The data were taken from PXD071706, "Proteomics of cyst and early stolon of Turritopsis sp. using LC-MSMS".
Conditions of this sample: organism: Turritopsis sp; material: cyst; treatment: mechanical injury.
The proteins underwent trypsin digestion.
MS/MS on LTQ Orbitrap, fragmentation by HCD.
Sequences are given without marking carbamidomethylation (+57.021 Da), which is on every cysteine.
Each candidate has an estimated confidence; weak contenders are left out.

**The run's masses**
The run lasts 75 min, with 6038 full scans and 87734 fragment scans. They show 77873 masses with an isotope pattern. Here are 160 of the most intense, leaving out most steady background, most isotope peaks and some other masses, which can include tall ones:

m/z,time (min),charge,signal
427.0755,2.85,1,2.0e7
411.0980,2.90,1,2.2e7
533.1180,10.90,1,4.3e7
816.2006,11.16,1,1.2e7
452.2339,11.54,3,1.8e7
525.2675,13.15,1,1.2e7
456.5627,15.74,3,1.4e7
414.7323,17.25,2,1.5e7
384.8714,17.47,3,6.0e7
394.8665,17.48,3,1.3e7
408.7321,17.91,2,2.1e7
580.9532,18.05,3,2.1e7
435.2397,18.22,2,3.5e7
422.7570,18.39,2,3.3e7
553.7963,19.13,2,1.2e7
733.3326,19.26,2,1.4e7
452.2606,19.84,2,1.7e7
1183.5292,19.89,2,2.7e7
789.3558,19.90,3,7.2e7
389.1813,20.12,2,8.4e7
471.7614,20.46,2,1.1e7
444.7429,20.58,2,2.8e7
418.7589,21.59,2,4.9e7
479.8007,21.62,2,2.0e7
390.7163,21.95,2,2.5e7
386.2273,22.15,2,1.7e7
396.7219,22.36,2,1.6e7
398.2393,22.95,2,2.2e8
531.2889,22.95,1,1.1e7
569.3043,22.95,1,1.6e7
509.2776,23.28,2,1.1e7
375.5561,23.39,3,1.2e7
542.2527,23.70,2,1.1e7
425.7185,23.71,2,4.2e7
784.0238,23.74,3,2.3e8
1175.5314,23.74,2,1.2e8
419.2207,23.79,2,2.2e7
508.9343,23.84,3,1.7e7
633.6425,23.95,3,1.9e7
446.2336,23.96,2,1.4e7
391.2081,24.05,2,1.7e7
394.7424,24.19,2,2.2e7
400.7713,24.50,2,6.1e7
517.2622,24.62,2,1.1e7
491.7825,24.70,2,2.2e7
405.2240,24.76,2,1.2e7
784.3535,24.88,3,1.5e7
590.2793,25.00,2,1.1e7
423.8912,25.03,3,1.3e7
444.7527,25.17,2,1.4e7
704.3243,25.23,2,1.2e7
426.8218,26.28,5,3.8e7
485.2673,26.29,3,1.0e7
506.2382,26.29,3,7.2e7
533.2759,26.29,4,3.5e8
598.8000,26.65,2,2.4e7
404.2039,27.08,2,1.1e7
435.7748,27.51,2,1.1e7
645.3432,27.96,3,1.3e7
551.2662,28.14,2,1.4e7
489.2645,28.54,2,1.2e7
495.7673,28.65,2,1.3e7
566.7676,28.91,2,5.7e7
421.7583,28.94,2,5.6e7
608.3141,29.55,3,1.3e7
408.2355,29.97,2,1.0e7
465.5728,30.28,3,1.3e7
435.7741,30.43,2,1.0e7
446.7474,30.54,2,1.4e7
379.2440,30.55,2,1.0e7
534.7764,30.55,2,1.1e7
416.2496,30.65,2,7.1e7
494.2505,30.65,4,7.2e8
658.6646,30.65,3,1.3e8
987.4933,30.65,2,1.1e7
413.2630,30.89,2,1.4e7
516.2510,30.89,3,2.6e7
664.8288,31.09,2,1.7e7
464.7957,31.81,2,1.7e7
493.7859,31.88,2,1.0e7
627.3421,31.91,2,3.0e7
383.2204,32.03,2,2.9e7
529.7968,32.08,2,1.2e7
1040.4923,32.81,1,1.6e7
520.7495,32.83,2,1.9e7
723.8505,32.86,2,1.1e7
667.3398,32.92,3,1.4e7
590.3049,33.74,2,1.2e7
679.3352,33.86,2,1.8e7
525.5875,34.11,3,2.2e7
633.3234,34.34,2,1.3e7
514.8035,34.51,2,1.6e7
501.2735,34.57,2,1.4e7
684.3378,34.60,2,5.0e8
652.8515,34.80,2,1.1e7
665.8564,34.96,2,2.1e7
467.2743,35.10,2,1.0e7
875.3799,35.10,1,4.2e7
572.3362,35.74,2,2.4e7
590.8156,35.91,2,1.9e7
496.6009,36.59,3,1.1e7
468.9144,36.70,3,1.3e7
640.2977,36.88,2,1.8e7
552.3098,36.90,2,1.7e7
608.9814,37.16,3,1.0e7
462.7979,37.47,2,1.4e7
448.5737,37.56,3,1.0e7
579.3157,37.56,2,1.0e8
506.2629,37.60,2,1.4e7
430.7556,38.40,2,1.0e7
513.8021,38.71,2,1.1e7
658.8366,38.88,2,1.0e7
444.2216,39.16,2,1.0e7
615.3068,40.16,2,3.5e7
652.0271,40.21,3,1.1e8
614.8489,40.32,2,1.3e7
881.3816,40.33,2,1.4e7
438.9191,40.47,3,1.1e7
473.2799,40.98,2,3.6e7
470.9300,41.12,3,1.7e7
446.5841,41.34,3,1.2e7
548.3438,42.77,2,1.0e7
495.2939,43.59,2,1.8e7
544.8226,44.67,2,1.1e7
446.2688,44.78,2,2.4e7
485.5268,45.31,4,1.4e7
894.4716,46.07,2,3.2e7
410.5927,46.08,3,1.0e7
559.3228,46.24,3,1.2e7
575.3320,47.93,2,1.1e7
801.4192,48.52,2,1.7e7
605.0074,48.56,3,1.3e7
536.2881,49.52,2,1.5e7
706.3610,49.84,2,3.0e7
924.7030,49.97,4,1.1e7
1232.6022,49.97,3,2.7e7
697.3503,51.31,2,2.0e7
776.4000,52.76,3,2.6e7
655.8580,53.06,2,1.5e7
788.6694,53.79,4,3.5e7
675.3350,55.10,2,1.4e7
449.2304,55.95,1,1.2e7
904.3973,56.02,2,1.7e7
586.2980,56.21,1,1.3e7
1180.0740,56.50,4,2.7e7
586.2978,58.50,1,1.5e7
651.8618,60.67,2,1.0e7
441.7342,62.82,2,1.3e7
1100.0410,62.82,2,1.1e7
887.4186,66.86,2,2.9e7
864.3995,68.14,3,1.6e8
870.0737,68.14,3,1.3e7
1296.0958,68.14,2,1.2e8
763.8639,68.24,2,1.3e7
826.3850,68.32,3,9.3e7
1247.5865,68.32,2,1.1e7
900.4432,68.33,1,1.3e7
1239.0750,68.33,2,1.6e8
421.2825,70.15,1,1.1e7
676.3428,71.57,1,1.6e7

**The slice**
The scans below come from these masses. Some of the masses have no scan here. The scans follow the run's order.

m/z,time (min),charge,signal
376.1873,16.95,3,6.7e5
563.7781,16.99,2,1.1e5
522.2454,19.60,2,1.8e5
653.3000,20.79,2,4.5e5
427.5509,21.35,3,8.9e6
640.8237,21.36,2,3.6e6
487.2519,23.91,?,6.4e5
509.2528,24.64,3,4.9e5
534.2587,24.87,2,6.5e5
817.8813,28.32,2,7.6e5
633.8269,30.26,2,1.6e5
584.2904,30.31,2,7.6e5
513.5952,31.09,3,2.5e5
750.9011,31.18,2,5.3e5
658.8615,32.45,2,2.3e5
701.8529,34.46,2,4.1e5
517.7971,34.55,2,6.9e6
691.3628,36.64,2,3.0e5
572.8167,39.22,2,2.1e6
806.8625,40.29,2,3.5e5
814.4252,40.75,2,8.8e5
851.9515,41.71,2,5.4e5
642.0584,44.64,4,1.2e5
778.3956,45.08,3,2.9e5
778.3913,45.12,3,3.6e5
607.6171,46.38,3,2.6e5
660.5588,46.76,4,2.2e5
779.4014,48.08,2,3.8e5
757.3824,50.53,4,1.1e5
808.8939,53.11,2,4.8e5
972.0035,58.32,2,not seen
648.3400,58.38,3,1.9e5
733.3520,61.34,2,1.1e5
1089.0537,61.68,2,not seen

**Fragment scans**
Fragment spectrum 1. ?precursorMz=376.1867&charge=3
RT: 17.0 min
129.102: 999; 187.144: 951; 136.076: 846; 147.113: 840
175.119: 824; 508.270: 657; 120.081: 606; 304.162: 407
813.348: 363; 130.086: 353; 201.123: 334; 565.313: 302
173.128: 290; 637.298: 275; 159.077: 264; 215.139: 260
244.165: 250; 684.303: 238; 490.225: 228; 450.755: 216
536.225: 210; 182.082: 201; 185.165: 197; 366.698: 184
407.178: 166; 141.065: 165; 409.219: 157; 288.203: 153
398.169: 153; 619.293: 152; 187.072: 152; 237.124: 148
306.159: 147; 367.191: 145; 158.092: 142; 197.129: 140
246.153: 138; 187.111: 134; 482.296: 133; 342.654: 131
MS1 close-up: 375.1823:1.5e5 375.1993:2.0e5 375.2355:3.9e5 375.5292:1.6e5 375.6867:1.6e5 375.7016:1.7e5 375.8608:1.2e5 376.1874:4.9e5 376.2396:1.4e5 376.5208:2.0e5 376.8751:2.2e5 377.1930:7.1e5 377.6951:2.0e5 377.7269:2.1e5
Possible peptides:
* VTIEGHADER, 99%
Peak annotations: 175.119: y1 | 304.162: y2 | 490.225: y4 | 684.303: y6 | 342.654: y6++ | 813.348: y7 | 407.178: y7++ | 201.123: b2 | 158.092: y1-NH3 | 398.169: y7-H2O++ | 173.128: a2

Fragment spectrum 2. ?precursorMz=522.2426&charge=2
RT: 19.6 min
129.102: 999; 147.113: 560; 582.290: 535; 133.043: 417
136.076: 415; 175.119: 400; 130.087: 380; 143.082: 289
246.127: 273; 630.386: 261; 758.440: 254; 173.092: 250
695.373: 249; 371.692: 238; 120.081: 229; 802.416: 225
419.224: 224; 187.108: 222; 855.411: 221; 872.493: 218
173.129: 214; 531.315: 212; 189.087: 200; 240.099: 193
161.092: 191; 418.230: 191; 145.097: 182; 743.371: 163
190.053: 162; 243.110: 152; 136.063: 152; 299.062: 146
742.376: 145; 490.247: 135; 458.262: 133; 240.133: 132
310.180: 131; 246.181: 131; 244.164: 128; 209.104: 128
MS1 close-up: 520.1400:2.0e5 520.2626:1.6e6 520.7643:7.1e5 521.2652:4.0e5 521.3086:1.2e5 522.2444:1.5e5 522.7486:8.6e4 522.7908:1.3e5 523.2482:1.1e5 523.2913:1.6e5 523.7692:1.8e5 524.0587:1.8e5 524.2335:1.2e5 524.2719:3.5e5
Possible peptides:
* STCIYGGASK, 99%
Peak annotations: 147.113: y1 | 419.224: y5 | 582.290: y6 | 695.373: y7 | 855.411: y8 | 189.087: b2 | 129.102: y1-H2O | 130.087: y1-NH3 | 161.092: a2 | 133.043: immonium C(cam) | 136.076: immonium Y

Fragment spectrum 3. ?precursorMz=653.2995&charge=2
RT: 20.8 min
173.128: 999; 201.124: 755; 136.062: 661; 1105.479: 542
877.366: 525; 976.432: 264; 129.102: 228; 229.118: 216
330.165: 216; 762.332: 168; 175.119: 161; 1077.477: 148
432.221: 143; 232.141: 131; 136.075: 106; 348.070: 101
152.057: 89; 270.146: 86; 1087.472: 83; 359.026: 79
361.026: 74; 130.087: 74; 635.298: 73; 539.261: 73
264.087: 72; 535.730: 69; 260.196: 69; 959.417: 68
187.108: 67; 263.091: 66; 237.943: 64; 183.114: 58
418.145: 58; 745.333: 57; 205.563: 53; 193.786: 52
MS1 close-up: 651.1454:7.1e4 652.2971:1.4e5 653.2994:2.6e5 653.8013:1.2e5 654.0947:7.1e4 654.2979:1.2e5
Possible peptides:
* TVEVDNTDAEGR, 99%
Peak annotations: 175.119: y1 | 232.141: y2 | 432.221: y4 | 762.332: y7 | 877.366: y8 | 976.432: y9 | 1105.479: y10 | 201.124: b2 | 330.165: b3 | 1087.472: y10-H2O | 183.114: b2-H2O | 173.128: a2 | 229.118: int VE

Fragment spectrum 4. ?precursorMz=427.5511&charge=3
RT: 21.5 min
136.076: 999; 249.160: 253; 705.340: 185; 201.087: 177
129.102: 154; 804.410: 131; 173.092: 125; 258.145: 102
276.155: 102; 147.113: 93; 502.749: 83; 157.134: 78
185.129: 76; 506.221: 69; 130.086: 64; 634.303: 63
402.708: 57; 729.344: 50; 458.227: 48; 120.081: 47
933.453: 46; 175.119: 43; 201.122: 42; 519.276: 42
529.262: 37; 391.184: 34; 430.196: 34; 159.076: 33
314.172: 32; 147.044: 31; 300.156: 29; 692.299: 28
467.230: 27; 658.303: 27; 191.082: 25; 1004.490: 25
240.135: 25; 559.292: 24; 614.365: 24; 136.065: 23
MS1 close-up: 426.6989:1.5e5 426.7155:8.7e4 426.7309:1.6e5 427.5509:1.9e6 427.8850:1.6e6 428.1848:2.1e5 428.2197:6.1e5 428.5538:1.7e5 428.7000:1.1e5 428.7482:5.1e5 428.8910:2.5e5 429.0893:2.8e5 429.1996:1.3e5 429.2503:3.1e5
Possible peptides:
* FISEVEEKDGK, 90%
Peak annotations: 147.113: y1 | 804.410: y7 | 402.708: y7++ | 933.453: y8 | 467.230: y8++ | 705.340: b6 | 129.102: y1-H2O | 130.086: y1-NH3 | 458.227: y8-H2O++ | 120.081: immonium F

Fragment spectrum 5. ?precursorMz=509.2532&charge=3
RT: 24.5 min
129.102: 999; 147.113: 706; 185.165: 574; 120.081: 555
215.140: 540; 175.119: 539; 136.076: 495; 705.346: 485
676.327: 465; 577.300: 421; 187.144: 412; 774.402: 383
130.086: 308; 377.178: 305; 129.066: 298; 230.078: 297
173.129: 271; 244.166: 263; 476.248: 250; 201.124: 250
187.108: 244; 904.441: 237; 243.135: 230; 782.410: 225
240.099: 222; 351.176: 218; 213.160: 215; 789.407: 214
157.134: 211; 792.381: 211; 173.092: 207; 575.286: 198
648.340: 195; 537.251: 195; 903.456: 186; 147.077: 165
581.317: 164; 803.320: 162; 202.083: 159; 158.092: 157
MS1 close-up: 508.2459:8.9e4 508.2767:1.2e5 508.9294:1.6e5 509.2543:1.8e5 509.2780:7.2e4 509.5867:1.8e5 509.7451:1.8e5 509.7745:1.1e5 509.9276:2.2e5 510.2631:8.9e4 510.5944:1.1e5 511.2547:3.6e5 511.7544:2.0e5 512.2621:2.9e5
Possible peptides:
* VNHWVGQGASLSDR, 99%
Peak annotations: 175.119: y1 | 377.178: y3 | 577.300: y5 | 648.340: y6 | 705.346: y7 | 351.176: b3 | 537.251: b4 | 575.286: b11++ | 676.327: b13++ | 158.092: y1-NH3

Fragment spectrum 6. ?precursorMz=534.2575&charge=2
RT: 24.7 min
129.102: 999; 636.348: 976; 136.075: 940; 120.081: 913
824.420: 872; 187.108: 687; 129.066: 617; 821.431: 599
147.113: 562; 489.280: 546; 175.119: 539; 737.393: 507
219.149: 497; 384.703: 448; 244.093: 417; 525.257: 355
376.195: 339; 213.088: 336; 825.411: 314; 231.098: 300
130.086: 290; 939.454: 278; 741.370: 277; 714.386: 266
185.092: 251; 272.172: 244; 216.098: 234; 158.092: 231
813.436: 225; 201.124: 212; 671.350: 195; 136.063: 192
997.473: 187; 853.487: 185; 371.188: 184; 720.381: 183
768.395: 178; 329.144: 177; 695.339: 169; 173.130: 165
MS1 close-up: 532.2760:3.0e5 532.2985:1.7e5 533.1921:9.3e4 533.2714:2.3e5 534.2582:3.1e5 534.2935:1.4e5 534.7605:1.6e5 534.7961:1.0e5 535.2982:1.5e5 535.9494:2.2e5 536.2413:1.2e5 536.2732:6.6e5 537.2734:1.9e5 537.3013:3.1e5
Possible peptides:
* AGDSTFINSR, 99%
Peak annotations: 175.119: y1 | 376.195: y3 | 489.280: y4 | 636.348: y5 | 737.393: y6 | 824.420: y7 | 939.454: y8 | 129.066: b2 | 244.093: b3 | 158.092: y1-NH3 | 216.098: a3 | 525.257: precursor-H2O++ | 120.081: immonium F

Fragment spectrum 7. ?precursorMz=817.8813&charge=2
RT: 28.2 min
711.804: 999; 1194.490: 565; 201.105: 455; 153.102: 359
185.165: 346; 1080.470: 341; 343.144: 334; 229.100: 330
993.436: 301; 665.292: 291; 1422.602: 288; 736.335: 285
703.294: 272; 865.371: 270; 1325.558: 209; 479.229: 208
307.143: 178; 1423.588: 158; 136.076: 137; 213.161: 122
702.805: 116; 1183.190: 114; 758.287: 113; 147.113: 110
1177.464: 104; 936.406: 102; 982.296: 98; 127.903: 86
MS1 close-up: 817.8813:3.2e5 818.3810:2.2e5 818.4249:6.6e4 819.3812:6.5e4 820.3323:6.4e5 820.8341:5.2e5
Possible peptides:
* VLPMNSGAEGGE(+14.02)TACK, 65%
* VLPMNSGAE(+14.02)GGETACK, 10%
* something else, 25%
Peak annotations, taking the likeliest candidate: 147.113: y1 | 307.143: y2 | 479.229: y4 | 736.335: y7 | 865.371: y8 | 936.406: y9 | 993.436: y10 | 1080.470: y11 | 1194.490: y12 | 1325.558: y13 | 1422.602: y14 | 711.804: y14++ | 213.161: b2 | 1177.464: y12-NH3 | 702.805: y14-H2O++ | 703.294: y14-NH3++ | 185.165: a2 | 201.105: int PM-CO | 229.100: int PM | 343.144: int PMN

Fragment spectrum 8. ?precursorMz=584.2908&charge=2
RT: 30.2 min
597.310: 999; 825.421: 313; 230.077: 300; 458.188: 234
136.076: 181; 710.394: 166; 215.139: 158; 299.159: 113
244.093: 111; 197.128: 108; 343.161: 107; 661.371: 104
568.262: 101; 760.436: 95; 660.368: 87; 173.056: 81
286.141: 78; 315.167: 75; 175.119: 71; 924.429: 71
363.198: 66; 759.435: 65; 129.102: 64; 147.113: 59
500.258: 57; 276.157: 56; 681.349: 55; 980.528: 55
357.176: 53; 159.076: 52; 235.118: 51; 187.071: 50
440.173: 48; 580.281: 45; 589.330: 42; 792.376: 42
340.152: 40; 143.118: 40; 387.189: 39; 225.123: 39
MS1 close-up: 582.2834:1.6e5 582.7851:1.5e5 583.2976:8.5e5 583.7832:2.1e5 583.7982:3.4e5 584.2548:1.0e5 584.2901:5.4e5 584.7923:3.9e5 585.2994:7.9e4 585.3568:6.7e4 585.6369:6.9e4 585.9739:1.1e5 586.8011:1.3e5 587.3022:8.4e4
Possible peptides:
* DGGLDIPHSTR, 99%
Peak annotations: 175.119: y1 | 363.198: y3 | 500.258: y4 | 597.310: y5 | 299.159: y5++ | 710.394: y6 | 825.421: y7 | 173.056: b2 | 230.077: b3 | 343.161: b4 | 458.188: b5 | 580.281: y5-NH3 | 440.173: b5-H2O | 315.167: a4 | 235.118: int PH | 286.141: int GLD

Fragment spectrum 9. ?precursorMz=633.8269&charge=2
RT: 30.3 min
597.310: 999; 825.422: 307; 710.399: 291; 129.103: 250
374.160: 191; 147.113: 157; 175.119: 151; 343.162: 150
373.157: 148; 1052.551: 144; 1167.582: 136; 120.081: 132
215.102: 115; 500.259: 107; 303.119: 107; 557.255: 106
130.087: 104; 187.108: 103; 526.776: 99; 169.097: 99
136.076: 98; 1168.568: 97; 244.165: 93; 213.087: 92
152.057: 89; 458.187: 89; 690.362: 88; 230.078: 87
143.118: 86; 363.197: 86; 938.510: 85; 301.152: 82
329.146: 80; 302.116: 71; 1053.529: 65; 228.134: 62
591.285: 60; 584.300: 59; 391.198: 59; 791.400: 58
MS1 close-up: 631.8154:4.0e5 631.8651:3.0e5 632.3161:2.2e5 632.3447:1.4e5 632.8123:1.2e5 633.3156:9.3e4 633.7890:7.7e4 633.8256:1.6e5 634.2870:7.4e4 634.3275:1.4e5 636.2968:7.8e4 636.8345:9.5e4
Compared with scan 8, the neutral mass is about 99.07 Da heavier. Recurring here: scan 8's y1, y3, y4, y5, y6 and y7. Shifted by that mass: that scan's b3 to 329.146 (b4 here), b5 to 557.255 (b6 here).
Possible peptides:
* VDGGLDIPHSTR, 99%
Peak annotations: 175.119: y1 | 363.197: y3 | 500.259: y4 | 597.310: y5 | 710.399: y6 | 825.422: y7 | 938.510: y8 | 1052.551: y10 | 526.776: y10++ | 1167.582: y11 | 584.300: y11++ | 215.102: b2 | 329.146: b4 | 557.255: b6 | 187.108: a2 | 301.152: a4 | 228.134: int GGL | 230.078: int DGG | 343.162: int DGGL

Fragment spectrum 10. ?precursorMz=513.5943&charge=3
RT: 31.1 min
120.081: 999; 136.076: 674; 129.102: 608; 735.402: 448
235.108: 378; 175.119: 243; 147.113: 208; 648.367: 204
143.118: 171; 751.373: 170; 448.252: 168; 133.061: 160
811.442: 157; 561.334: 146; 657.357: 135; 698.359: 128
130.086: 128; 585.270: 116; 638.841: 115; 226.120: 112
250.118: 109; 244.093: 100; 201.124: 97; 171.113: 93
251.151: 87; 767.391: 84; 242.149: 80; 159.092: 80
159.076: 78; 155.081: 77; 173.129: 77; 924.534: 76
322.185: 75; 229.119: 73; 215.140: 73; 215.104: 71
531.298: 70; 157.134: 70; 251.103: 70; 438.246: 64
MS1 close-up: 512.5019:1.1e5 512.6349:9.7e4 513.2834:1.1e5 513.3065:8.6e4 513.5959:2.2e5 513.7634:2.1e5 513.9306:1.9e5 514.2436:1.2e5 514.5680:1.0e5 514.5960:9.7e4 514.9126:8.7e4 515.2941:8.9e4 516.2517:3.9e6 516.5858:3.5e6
Possible peptides:
* DFGASHIIIGHSER, 99%
Peak annotations: 175.119: y1 | 585.270: y5 | 698.359: y6 | 811.442: y7 | 924.534: y8 | 531.298: y9++ | 638.841: y12++ | 235.108: a2 | 120.081: immonium F

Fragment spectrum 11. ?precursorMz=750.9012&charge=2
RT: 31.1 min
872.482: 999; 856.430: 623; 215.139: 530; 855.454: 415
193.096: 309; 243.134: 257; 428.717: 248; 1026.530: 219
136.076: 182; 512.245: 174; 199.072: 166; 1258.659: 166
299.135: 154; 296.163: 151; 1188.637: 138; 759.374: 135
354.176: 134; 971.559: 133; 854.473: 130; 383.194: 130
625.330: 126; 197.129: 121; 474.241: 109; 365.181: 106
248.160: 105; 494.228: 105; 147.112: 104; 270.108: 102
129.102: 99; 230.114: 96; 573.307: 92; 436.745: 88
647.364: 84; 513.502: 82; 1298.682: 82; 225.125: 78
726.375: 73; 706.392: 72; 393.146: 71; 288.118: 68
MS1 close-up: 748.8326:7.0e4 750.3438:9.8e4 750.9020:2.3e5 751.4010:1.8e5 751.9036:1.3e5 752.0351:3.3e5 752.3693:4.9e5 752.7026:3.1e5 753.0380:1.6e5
Possible peptides:
* EIASEVPQQSAITK, 99%
Peak annotations: 147.112: y1 | 248.160: y2 | 647.364: y6 | 872.482: y8 | 436.745: y8++ | 971.559: y9 | 1258.659: y12 | 243.134: b2 | 726.375: b7 | 129.102: y1-H2O | 854.473: y8-H2O | 855.454: y8-NH3 | 225.125: b2-H2O | 296.163: b3-H2O | 383.194: b4-H2O | 215.139: a2 | 197.129: int VP | 270.108: int ASE-H2O | 288.118: int ASE | 354.176: int PQQ | 512.245: int PQQSA | 625.330: int PQQSAI

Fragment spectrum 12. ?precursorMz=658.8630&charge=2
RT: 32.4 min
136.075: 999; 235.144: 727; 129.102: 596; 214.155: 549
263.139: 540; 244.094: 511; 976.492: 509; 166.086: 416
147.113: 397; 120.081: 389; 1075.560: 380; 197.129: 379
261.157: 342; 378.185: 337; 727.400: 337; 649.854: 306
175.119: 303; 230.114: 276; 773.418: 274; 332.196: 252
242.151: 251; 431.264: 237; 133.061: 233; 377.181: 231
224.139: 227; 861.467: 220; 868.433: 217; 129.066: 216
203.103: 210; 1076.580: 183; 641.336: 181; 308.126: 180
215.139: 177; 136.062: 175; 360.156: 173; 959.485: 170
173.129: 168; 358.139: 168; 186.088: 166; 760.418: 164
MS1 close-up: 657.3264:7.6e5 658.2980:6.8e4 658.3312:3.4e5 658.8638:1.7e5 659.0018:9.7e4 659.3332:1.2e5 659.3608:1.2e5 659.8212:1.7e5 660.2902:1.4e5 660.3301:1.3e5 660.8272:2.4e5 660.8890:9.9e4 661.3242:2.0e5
Possible peptides:
* QLVDTTVEVANK, 99%
Peak annotations: 147.113: y1 | 261.157: y2 | 332.196: y3 | 431.264: y4 | 760.418: y7 | 861.467: y8 | 976.492: y9 | 1075.560: y10 | 242.151: b2 | 129.102: y1-H2O | 959.485: y9-NH3 | 224.139: b2-H2O | 868.433: b8-H2O | 214.155: a2 | 649.854: precursor-H2O++

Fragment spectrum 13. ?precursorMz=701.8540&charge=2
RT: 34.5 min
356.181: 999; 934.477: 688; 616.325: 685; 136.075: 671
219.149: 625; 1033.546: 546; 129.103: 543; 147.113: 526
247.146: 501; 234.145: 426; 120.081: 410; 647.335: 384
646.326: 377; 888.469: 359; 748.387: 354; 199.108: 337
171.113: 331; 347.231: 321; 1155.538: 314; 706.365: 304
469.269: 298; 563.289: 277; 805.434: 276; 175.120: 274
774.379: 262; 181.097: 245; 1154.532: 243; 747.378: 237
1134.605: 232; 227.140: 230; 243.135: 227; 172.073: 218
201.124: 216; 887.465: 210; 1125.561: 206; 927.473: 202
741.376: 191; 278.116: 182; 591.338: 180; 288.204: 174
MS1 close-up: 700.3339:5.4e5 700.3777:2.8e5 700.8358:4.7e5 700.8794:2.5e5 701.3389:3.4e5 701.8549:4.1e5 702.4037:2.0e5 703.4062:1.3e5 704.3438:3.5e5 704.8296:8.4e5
Possible peptides: unidentified

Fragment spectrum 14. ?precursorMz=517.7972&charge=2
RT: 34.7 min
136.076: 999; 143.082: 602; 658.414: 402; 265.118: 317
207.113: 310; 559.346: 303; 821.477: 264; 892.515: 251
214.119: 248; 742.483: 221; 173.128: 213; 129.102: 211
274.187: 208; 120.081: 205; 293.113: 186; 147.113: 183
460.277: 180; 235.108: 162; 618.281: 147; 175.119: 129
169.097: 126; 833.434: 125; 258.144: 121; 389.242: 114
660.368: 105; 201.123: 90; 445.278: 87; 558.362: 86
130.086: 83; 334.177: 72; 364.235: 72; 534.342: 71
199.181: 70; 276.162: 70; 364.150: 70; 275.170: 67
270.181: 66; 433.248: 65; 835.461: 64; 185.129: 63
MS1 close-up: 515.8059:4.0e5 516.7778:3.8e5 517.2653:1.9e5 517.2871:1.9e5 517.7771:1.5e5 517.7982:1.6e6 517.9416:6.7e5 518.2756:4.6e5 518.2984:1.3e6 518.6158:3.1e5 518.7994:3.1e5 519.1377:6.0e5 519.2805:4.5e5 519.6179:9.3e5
Possible peptides:
* AAAYVVALEK, 99%
Peak annotations: 147.113: y1 | 389.242: y3 | 460.277: y4 | 559.346: y5 | 658.414: y6 | 821.477: y7 | 892.515: y8 | 143.082: b2 | 214.119: b3 | 129.102: y1-H2O | 130.086: y1-NH3 | 258.144: y2-H2O | 185.129: int AL | 207.113: int AY-CO | 235.108: int AY | 270.181: int VVA | 334.177: int AYV | 433.248: int AYVV | 136.076: immonium Y

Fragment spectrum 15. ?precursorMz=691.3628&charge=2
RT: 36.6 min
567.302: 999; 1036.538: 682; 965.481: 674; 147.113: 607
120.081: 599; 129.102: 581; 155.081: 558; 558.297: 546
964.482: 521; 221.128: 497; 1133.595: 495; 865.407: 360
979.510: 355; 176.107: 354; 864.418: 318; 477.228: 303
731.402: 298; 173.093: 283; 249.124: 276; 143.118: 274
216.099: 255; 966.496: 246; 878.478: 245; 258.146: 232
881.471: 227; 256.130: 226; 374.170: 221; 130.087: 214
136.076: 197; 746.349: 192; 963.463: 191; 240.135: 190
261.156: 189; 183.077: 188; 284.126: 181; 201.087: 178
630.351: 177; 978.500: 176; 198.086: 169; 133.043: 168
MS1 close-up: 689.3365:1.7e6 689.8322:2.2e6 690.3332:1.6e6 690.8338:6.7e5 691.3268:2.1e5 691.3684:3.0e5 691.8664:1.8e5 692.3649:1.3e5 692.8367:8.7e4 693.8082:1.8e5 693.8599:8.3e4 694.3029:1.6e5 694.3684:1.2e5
Possible peptides:
* FTPGTFTNQIQK, 99%
Peak annotations: 147.113: y1 | 630.351: y5 | 731.402: y6 | 878.478: y7 | 979.510: y8 | 1036.538: y9 | 1133.595: y10 | 567.302: y10++ | 249.124: b2 | 129.102: y1-H2O | 130.087: y1-NH3 | 258.146: y2-NH3 | 558.297: y10-H2O++ | 221.128: a2 | 155.081: int PG | 198.086: int TN-H2O | 216.099: int TN | 256.130: int TPG | 120.081: immonium F

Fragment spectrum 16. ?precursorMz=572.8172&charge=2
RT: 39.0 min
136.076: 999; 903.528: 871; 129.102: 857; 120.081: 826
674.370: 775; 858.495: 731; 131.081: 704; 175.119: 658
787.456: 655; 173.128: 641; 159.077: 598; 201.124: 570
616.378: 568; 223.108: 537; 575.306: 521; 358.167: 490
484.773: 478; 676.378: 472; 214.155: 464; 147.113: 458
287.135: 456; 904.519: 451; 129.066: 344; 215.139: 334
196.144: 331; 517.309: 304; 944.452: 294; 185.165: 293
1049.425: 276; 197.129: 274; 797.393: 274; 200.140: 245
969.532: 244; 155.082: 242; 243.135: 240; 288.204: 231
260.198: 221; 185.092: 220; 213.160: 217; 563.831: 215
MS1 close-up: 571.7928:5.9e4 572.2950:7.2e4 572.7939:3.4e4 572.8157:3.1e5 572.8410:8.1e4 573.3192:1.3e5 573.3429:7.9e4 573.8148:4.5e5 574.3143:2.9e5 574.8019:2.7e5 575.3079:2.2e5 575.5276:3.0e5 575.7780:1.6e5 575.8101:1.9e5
Possible peptides:
* SAQAIVDEALK, 99%
Peak annotations: 147.113: y1 | 260.198: y2 | 575.306: y5 | 674.370: y6 | 787.456: y7 | 858.495: y8 | 159.077: b2 | 287.135: b3 | 129.102: y1-H2O | 969.532: y9-NH3 | 484.773: y9-H2O++ | 131.081: a2

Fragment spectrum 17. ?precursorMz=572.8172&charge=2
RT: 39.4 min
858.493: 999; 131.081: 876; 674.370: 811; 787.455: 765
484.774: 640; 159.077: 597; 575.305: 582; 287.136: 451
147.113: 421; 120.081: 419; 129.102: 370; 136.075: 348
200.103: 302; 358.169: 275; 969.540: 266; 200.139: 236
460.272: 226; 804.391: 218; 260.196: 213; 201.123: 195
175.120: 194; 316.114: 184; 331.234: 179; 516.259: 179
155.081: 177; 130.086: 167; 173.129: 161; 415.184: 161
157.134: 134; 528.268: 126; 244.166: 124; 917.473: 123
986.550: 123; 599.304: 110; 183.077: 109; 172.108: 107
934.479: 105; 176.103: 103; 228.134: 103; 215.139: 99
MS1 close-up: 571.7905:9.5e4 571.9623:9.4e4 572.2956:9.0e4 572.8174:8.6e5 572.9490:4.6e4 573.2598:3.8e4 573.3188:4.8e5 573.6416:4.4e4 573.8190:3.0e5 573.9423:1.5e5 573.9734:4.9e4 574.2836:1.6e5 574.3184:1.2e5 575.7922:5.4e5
The same precursor as scan 16 and at about the same time. The peaks in common include that scan's b2, b3, y1, y2, y5, y6, y7 and y8.
Possible peptides:
* SAQAIVDEALK, 99%
Peak annotations: 147.113: y1 | 260.196: y2 | 331.234: y3 | 460.272: y4 | 575.305: y5 | 674.370: y6 | 787.455: y7 | 858.493: y8 | 986.550: y9 | 159.077: b2 | 287.136: b3 | 358.169: b4 | 129.102: y1-H2O | 130.086: y1-NH3 | 484.774: y9-H2O++ | 131.081: a2 | 172.108: int AQ-CO | 200.103: int AQ | 316.114: int DEA | 415.184: int VDEA

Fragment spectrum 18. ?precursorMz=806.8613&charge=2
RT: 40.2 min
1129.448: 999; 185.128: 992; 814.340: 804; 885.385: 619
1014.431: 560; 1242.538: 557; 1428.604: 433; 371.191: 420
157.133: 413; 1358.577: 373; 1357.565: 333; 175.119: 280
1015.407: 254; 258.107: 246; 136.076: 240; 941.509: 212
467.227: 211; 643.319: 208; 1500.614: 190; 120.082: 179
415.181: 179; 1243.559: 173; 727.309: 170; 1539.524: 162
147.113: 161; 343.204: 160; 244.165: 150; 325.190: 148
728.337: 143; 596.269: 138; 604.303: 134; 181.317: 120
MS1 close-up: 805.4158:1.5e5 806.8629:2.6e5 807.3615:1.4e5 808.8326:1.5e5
Possible peptides:
* ALADEEVHDGDENAK, 90%
Peak annotations: 147.113: y1 | 885.385: y8 | 1242.538: y11 | 1357.565: y12 | 1428.604: y13 | 185.128: b2 | 371.191: b4 | 728.337: b7 | 157.133: a2 | 1358.577: y12 isotope

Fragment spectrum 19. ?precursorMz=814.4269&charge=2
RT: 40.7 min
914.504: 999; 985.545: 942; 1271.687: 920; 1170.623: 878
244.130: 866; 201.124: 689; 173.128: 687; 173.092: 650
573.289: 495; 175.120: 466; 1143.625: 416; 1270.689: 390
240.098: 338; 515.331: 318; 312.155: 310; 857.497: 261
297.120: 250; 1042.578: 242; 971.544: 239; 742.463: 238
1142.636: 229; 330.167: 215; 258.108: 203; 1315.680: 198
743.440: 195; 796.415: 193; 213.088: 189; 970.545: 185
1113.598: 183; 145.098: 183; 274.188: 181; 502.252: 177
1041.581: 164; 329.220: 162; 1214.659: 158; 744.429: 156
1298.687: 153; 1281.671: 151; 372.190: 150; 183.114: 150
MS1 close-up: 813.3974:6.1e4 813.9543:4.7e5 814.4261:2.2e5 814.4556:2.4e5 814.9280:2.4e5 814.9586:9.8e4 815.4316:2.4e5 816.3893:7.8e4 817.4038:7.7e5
Possible peptides:
* SLEQGQAGDNLGALVR, 99%
Peak annotations: 175.120: y1 | 274.188: y2 | 515.331: y5 | 742.463: y7 | 914.504: y9 | 985.545: y10 | 1113.598: y11 | 1170.623: y12 | 1298.687: y13 | 201.124: b2 | 330.167: b3 | 1281.671: y13-NH3 | 183.114: b2-H2O | 312.155: b3-H2O | 173.128: a2 | 240.098: int EQ-H2O | 258.108: int EQ

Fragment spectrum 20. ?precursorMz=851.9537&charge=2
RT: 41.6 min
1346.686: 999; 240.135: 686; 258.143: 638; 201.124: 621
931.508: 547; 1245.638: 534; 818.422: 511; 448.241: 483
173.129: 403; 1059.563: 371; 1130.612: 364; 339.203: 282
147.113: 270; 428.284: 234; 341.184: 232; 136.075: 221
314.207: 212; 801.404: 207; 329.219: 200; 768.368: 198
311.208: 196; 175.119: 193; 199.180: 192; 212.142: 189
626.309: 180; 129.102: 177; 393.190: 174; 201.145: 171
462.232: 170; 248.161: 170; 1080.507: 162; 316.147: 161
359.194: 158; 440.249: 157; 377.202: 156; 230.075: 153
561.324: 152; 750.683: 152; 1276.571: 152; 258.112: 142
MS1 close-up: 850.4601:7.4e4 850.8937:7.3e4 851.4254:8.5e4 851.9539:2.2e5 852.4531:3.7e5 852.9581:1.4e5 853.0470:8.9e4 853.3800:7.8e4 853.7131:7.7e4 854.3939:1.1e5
Possible peptides:
* VGTVTDAQIQEIAETK, 99%
Peak annotations: 147.113: y1 | 248.161: y2 | 377.202: y3 | 448.241: y4 | 561.324: y5 | 818.422: y7 | 931.508: y8 | 1059.563: y9 | 1130.612: y10 | 1245.638: y11 | 1346.686: y12 | 258.143: b3 | 359.194: y3-H2O | 801.404: y7-NH3 | 240.135: b3-H2O | 339.203: b4-H2O | 440.249: b5-H2O | 626.309: b7-H2O | 129.102: a2 | 173.129: int TV-CO | 201.124: int TV | 316.147: int VTD

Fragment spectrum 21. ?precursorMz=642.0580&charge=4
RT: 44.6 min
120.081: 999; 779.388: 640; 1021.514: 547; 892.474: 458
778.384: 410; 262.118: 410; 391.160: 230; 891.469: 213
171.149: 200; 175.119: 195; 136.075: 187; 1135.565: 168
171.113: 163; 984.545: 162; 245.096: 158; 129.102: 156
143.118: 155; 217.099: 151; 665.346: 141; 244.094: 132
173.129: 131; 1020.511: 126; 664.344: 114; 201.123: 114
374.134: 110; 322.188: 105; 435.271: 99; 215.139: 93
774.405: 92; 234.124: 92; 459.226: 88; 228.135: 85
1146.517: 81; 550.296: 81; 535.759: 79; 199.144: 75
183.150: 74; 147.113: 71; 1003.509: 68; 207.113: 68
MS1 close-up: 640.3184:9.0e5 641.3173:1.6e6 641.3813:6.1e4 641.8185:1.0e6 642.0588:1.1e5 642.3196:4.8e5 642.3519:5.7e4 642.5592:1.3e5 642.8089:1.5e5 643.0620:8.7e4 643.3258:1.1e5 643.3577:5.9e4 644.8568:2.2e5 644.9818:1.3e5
Possible peptides:
* VVQCPIFHVNADDPEAVMHVCK, 60%
* something else, 40%
Peak annotations: 147.113: y1 | 535.759: y9++ | 199.144: b2 | 129.102: y1-H2O | 171.149: a2 | 120.081: immonium F

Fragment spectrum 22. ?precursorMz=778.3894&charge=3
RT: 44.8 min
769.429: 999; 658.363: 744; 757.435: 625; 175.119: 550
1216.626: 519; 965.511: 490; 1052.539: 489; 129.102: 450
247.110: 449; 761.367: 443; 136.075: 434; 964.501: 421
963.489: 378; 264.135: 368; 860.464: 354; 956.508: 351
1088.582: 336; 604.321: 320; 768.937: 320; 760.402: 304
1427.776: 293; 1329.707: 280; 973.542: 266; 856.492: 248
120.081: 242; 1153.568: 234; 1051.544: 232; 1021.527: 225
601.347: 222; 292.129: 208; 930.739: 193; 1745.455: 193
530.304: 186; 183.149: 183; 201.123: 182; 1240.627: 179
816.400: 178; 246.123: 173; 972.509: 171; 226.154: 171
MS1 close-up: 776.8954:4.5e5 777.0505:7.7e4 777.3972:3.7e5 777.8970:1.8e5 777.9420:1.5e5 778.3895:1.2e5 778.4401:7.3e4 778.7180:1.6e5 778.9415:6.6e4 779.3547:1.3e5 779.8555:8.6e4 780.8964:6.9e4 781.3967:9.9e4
Possible peptides:
* QYPVVDHTYDCVVVGAGGAGLR, 90%
Peak annotations: 175.119: y1 | 530.304: y6 | 601.347: y7 | 658.363: y8 | 757.435: y9 | 856.492: y10 | 816.400: y16++ | 292.129: b2 | 264.135: a2 | 136.075: immonium Y

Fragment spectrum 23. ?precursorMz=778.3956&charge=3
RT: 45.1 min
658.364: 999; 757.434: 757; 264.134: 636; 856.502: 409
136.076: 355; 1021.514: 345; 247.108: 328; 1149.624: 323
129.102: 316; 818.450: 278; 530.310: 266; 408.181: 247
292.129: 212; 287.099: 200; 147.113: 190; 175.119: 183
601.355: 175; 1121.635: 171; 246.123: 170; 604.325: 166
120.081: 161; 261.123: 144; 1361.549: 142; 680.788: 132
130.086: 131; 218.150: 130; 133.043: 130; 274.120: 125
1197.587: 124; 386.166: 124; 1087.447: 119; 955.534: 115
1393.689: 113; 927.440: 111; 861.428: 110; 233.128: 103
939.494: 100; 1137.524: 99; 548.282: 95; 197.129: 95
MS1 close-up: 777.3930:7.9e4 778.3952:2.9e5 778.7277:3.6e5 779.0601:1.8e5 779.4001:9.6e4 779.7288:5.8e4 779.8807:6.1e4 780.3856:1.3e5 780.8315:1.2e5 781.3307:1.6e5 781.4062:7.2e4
Same precursor as scan 22 and at about the same time. The peaks in common include that scan's b2, y1, y6, y8, y9 and y10.
Possible peptides:
* QYPVVDHTYDCVVVGAGGAGLR, 90%
Peak annotations: 175.119: y1 | 530.310: y6 | 658.364: y8 | 757.434: y9 | 856.502: y10 | 1393.689: y14 | 1021.514: y20++ | 292.129: b2 | 274.120: b2-H2O | 1361.549: b11-NH3 | 680.788: b11-H2O++ | 264.134: a2 | 197.129: int PV | 233.128: int YP-CO | 261.123: int YP | 548.282: int PVVDH | 133.043: immonium C(cam) | 136.076: immonium Y

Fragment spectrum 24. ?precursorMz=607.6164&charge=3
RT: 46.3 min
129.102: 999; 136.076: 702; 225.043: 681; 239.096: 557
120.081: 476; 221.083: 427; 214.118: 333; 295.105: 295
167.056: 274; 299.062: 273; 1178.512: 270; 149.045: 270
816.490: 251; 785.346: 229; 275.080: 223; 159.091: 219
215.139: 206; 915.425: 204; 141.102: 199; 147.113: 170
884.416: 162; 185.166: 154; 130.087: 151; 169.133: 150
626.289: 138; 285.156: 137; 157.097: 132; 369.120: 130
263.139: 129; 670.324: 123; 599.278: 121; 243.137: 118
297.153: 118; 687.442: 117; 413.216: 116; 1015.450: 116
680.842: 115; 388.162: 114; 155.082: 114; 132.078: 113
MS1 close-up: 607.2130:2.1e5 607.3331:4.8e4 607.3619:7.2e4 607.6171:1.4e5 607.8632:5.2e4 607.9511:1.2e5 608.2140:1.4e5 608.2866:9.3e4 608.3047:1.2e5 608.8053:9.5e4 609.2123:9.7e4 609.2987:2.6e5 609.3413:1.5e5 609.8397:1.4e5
Possible peptides:
* GVNCIVYMVDAADHEK, 99%
Peak annotations: 147.113: y1 | 413.216: y3 | 599.278: y5 | 670.324: y6 | 785.346: y7 | 884.416: y8 | 1015.450: y9 | 1178.512: y10 | 157.097: b2 | 130.087: y1-NH3 | 626.289: b6-NH3 | 129.102: a2 | 136.076: immonium Y

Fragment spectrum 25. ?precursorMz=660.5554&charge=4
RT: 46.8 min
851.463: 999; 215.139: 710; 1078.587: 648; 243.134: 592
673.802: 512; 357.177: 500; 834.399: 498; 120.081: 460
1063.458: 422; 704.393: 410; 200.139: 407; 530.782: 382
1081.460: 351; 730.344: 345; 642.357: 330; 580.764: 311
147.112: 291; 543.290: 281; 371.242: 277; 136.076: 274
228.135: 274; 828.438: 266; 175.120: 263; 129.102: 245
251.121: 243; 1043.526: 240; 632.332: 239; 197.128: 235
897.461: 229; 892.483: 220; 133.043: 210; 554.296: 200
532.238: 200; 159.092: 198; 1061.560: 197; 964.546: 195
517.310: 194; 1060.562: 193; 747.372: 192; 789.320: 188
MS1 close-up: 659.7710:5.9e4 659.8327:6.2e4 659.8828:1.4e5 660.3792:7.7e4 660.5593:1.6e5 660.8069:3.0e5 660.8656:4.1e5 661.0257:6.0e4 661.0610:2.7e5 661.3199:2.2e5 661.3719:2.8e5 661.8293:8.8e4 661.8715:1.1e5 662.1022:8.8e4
Possible peptides:
* TTFFHHEYPWIVSCSDDQTIR, 99%
Peak annotations: 175.120: y1 | 517.310: y4 | 632.332: y5 | 747.372: y6 | 834.399: y7 | 1081.460: y9 | 1063.458: b8 | 532.238: b8++ | 580.764: b9++ | 673.802: b10++ | 730.344: b11++ | 371.242: y3-H2O | 120.081: immonium F | 133.043: immonium C(cam) | 136.076: immonium Y | 159.092: immonium W

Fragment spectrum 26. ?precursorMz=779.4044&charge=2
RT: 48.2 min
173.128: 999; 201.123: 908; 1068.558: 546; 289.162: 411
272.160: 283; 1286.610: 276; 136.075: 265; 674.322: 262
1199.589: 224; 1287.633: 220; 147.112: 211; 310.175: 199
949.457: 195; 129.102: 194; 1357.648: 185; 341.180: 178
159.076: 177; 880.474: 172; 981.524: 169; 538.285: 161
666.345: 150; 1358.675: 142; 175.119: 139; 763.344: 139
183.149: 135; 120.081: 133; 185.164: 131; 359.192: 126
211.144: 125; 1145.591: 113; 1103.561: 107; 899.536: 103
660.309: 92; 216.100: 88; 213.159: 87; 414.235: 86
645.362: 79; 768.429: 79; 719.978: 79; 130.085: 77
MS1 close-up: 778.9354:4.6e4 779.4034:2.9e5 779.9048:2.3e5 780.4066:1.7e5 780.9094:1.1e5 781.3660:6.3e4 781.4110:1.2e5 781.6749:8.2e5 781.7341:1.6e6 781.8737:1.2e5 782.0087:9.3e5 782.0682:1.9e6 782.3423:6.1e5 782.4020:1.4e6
Possible peptides:
* SLASMSTTLQEVYK, 90%
Peak annotations: 147.112: y1 | 310.175: y2 | 538.285: y4 | 666.345: y5 | 880.474: y7 | 981.524: y8 | 1068.558: y9 | 1199.589: y10 | 1286.610: y11 | 1357.648: y12 | 201.123: b2 | 272.160: b3 | 359.192: b4 | 129.102: y1-H2O | 130.085: y1-NH3 | 341.180: b4-H2O | 660.309: b7-H2O | 173.128: a2 | 159.076: int AS | 136.075: immonium Y

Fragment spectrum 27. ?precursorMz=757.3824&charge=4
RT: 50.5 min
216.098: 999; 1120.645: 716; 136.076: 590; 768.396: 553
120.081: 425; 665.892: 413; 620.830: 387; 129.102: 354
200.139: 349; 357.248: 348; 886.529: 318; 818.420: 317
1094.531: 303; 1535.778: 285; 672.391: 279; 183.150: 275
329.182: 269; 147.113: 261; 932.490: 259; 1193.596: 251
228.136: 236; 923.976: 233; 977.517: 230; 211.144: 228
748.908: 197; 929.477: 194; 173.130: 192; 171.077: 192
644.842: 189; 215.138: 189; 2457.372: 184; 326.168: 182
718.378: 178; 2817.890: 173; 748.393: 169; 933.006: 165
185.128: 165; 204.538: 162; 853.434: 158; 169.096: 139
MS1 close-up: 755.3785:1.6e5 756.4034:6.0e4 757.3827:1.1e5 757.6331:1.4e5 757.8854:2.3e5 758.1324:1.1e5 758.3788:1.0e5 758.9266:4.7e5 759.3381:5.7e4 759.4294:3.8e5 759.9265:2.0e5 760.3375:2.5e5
Possible peptides:
* SQIFSTAADNQQTVTIQVFEGERPMTK, 90%
Peak annotations: 147.113: y1 | 818.420: y7 | 1094.531: y9 | 1193.596: y10 | 1535.778: y13 | 768.396: y13++ | 932.490: y16++ | 216.098: b2 | 329.182: b3 | 129.102: y1-H2O | 923.976: y16-NH3++ | 120.081: immonium F

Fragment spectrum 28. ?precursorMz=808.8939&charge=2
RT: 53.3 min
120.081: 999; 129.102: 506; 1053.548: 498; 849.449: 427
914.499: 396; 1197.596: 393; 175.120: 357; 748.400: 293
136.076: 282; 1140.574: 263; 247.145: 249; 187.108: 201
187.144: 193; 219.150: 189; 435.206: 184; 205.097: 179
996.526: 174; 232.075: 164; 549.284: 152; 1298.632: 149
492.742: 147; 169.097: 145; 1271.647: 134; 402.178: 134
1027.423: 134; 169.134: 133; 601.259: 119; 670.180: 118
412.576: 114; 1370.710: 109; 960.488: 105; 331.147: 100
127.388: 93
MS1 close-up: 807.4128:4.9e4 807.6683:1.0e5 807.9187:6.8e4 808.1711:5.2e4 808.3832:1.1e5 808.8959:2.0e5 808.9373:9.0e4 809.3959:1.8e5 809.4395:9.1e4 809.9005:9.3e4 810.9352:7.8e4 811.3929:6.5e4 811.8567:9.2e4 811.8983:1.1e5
Possible peptides:
* FGGGTGSGFTSLLMER, 99%
Peak annotations: 175.120: y1 | 435.206: y3 | 748.400: y6 | 849.449: y7 | 996.526: y8 | 1053.548: y9 | 1140.574: y10 | 1197.596: y11 | 1298.632: y12 | 205.097: b2 | 402.178: b5-H2O | 120.081: immonium F

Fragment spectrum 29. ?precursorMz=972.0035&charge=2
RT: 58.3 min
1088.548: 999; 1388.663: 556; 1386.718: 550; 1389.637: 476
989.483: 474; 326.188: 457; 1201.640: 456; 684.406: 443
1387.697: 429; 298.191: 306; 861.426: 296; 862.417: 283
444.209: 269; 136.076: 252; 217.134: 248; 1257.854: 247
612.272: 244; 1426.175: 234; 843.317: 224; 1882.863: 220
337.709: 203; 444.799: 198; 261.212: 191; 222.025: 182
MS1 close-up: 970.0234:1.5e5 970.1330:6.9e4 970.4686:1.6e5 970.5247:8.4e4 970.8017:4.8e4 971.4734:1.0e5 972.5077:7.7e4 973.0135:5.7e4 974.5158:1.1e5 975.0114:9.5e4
Possible peptides:
* ISGADINAIVQEAGMQAVR, 90%
Peak annotations: 861.426: y8 | 989.483: y9 | 1088.548: y10 | 1201.640: y11 | 1386.718: y13 | 444.209: b5

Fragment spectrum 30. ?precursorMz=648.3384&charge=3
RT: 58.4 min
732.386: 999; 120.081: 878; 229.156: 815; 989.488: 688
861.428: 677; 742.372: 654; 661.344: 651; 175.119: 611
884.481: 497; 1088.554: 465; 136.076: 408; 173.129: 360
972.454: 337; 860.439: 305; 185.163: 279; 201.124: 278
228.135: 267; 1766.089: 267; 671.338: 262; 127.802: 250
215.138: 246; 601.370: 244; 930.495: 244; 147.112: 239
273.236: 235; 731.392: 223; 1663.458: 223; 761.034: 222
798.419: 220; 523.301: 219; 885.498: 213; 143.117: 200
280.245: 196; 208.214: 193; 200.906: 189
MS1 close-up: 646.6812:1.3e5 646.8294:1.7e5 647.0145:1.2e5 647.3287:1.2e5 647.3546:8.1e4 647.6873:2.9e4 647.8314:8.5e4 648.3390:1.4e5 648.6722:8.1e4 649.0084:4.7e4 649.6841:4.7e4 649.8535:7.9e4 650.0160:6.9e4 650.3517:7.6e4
The same neutral mass as scan 29, in a different charge state and at about the same time. Recurring here: scan 29's y8, y9 and y10.
Possible peptides:
* ISGADINAIVQEAGMQAVR, 99%
Peak annotations: 175.119: y1 | 661.344: y6 | 732.386: y7 | 861.428: y8 | 989.488: y9 | 1088.554: y10 | 201.124: b2 | 671.338: b7 | 742.372: b8 | 972.454: y9-NH3 | 173.129: a2 | 228.135: int IN

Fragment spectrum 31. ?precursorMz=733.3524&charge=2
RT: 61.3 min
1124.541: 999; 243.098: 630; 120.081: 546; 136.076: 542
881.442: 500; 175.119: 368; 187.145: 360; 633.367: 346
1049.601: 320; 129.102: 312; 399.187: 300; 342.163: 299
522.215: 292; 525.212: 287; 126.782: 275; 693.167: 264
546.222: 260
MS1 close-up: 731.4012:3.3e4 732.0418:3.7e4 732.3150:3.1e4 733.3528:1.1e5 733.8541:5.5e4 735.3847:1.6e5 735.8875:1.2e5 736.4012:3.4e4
Possible peptides:
* (+42.01)-AEVGWDDVTYLR, 90%
Peak annotations: 175.119: y1 | 881.442: y7 | 1124.541: y9 | 243.098: b2 | 342.163: b3 | 399.187: b4 | 633.367: y5-H2O | 136.076: immonium Y

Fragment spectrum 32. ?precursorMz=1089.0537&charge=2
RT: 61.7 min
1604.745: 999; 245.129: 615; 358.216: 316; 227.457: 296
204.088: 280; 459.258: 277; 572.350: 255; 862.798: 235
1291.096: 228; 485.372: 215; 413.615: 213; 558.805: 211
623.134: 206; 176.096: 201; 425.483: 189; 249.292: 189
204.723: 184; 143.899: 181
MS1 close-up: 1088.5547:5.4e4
Possible peptides:
* YENEVALRQSVEADINGLR selected as M+1, 60%
* something else, 40%
Peak annotations: 572.350: y5 | 1604.745: b14

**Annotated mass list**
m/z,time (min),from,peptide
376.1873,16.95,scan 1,VTIEGHADER
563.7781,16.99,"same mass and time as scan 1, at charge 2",VTIEGHADER
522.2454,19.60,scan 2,STCIYGGASK
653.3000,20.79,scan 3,TVEVDNTDAEGR
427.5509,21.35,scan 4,FISEVEEKDGK
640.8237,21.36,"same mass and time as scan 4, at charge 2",FISEVEEKDGK
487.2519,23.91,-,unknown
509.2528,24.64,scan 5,VNHWVGQGASLSDR
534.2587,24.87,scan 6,AGDSTFINSR
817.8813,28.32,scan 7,VLPMNSGAEGGE(+14.02)TACK (uncertain)
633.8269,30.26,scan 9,VDGGLDIPHSTR
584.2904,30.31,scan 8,DGGLDIPHSTR
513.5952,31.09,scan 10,DFGASHIIIGHSER
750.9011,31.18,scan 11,EIASEVPQQSAITK
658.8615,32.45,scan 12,QLVDTTVEVANK
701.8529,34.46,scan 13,unknown
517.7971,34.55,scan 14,AAAYVVALEK
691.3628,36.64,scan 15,FTPGTFTNQIQK
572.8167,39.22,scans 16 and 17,SAQAIVDEALK
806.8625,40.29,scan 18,ALADEEVHDGDENAK
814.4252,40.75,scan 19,SLEQGQAGDNLGALVR
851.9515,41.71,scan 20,VGTVTDAQIQEIAETK
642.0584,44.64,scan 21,VVQCPIFHVNADDPEAVMHVCK (uncertain)
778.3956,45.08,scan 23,QYPVVDHTYDCVVVGAGGAGLR
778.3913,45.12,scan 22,QYPVVDHTYDCVVVGAGGAGLR
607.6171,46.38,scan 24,GVNCIVYMVDAADHEK
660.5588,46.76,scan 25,TTFFHHEYPWIVSCSDDQTIR
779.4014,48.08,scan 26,SLASMSTTLQEVYK
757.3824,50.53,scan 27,SQIFSTAADNQQTVTIQVFEGERPMTK
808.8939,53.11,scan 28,FGGGTGSGFTSLLMER
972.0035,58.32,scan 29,ISGADINAIVQEAGMQAVR
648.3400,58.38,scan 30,ISGADINAIVQEAGMQAVR
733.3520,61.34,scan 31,(+42.01)-AEVGWDDVTYLR
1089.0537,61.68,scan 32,YENEVALRQSVEADINGLR selected as M+1 (uncertain)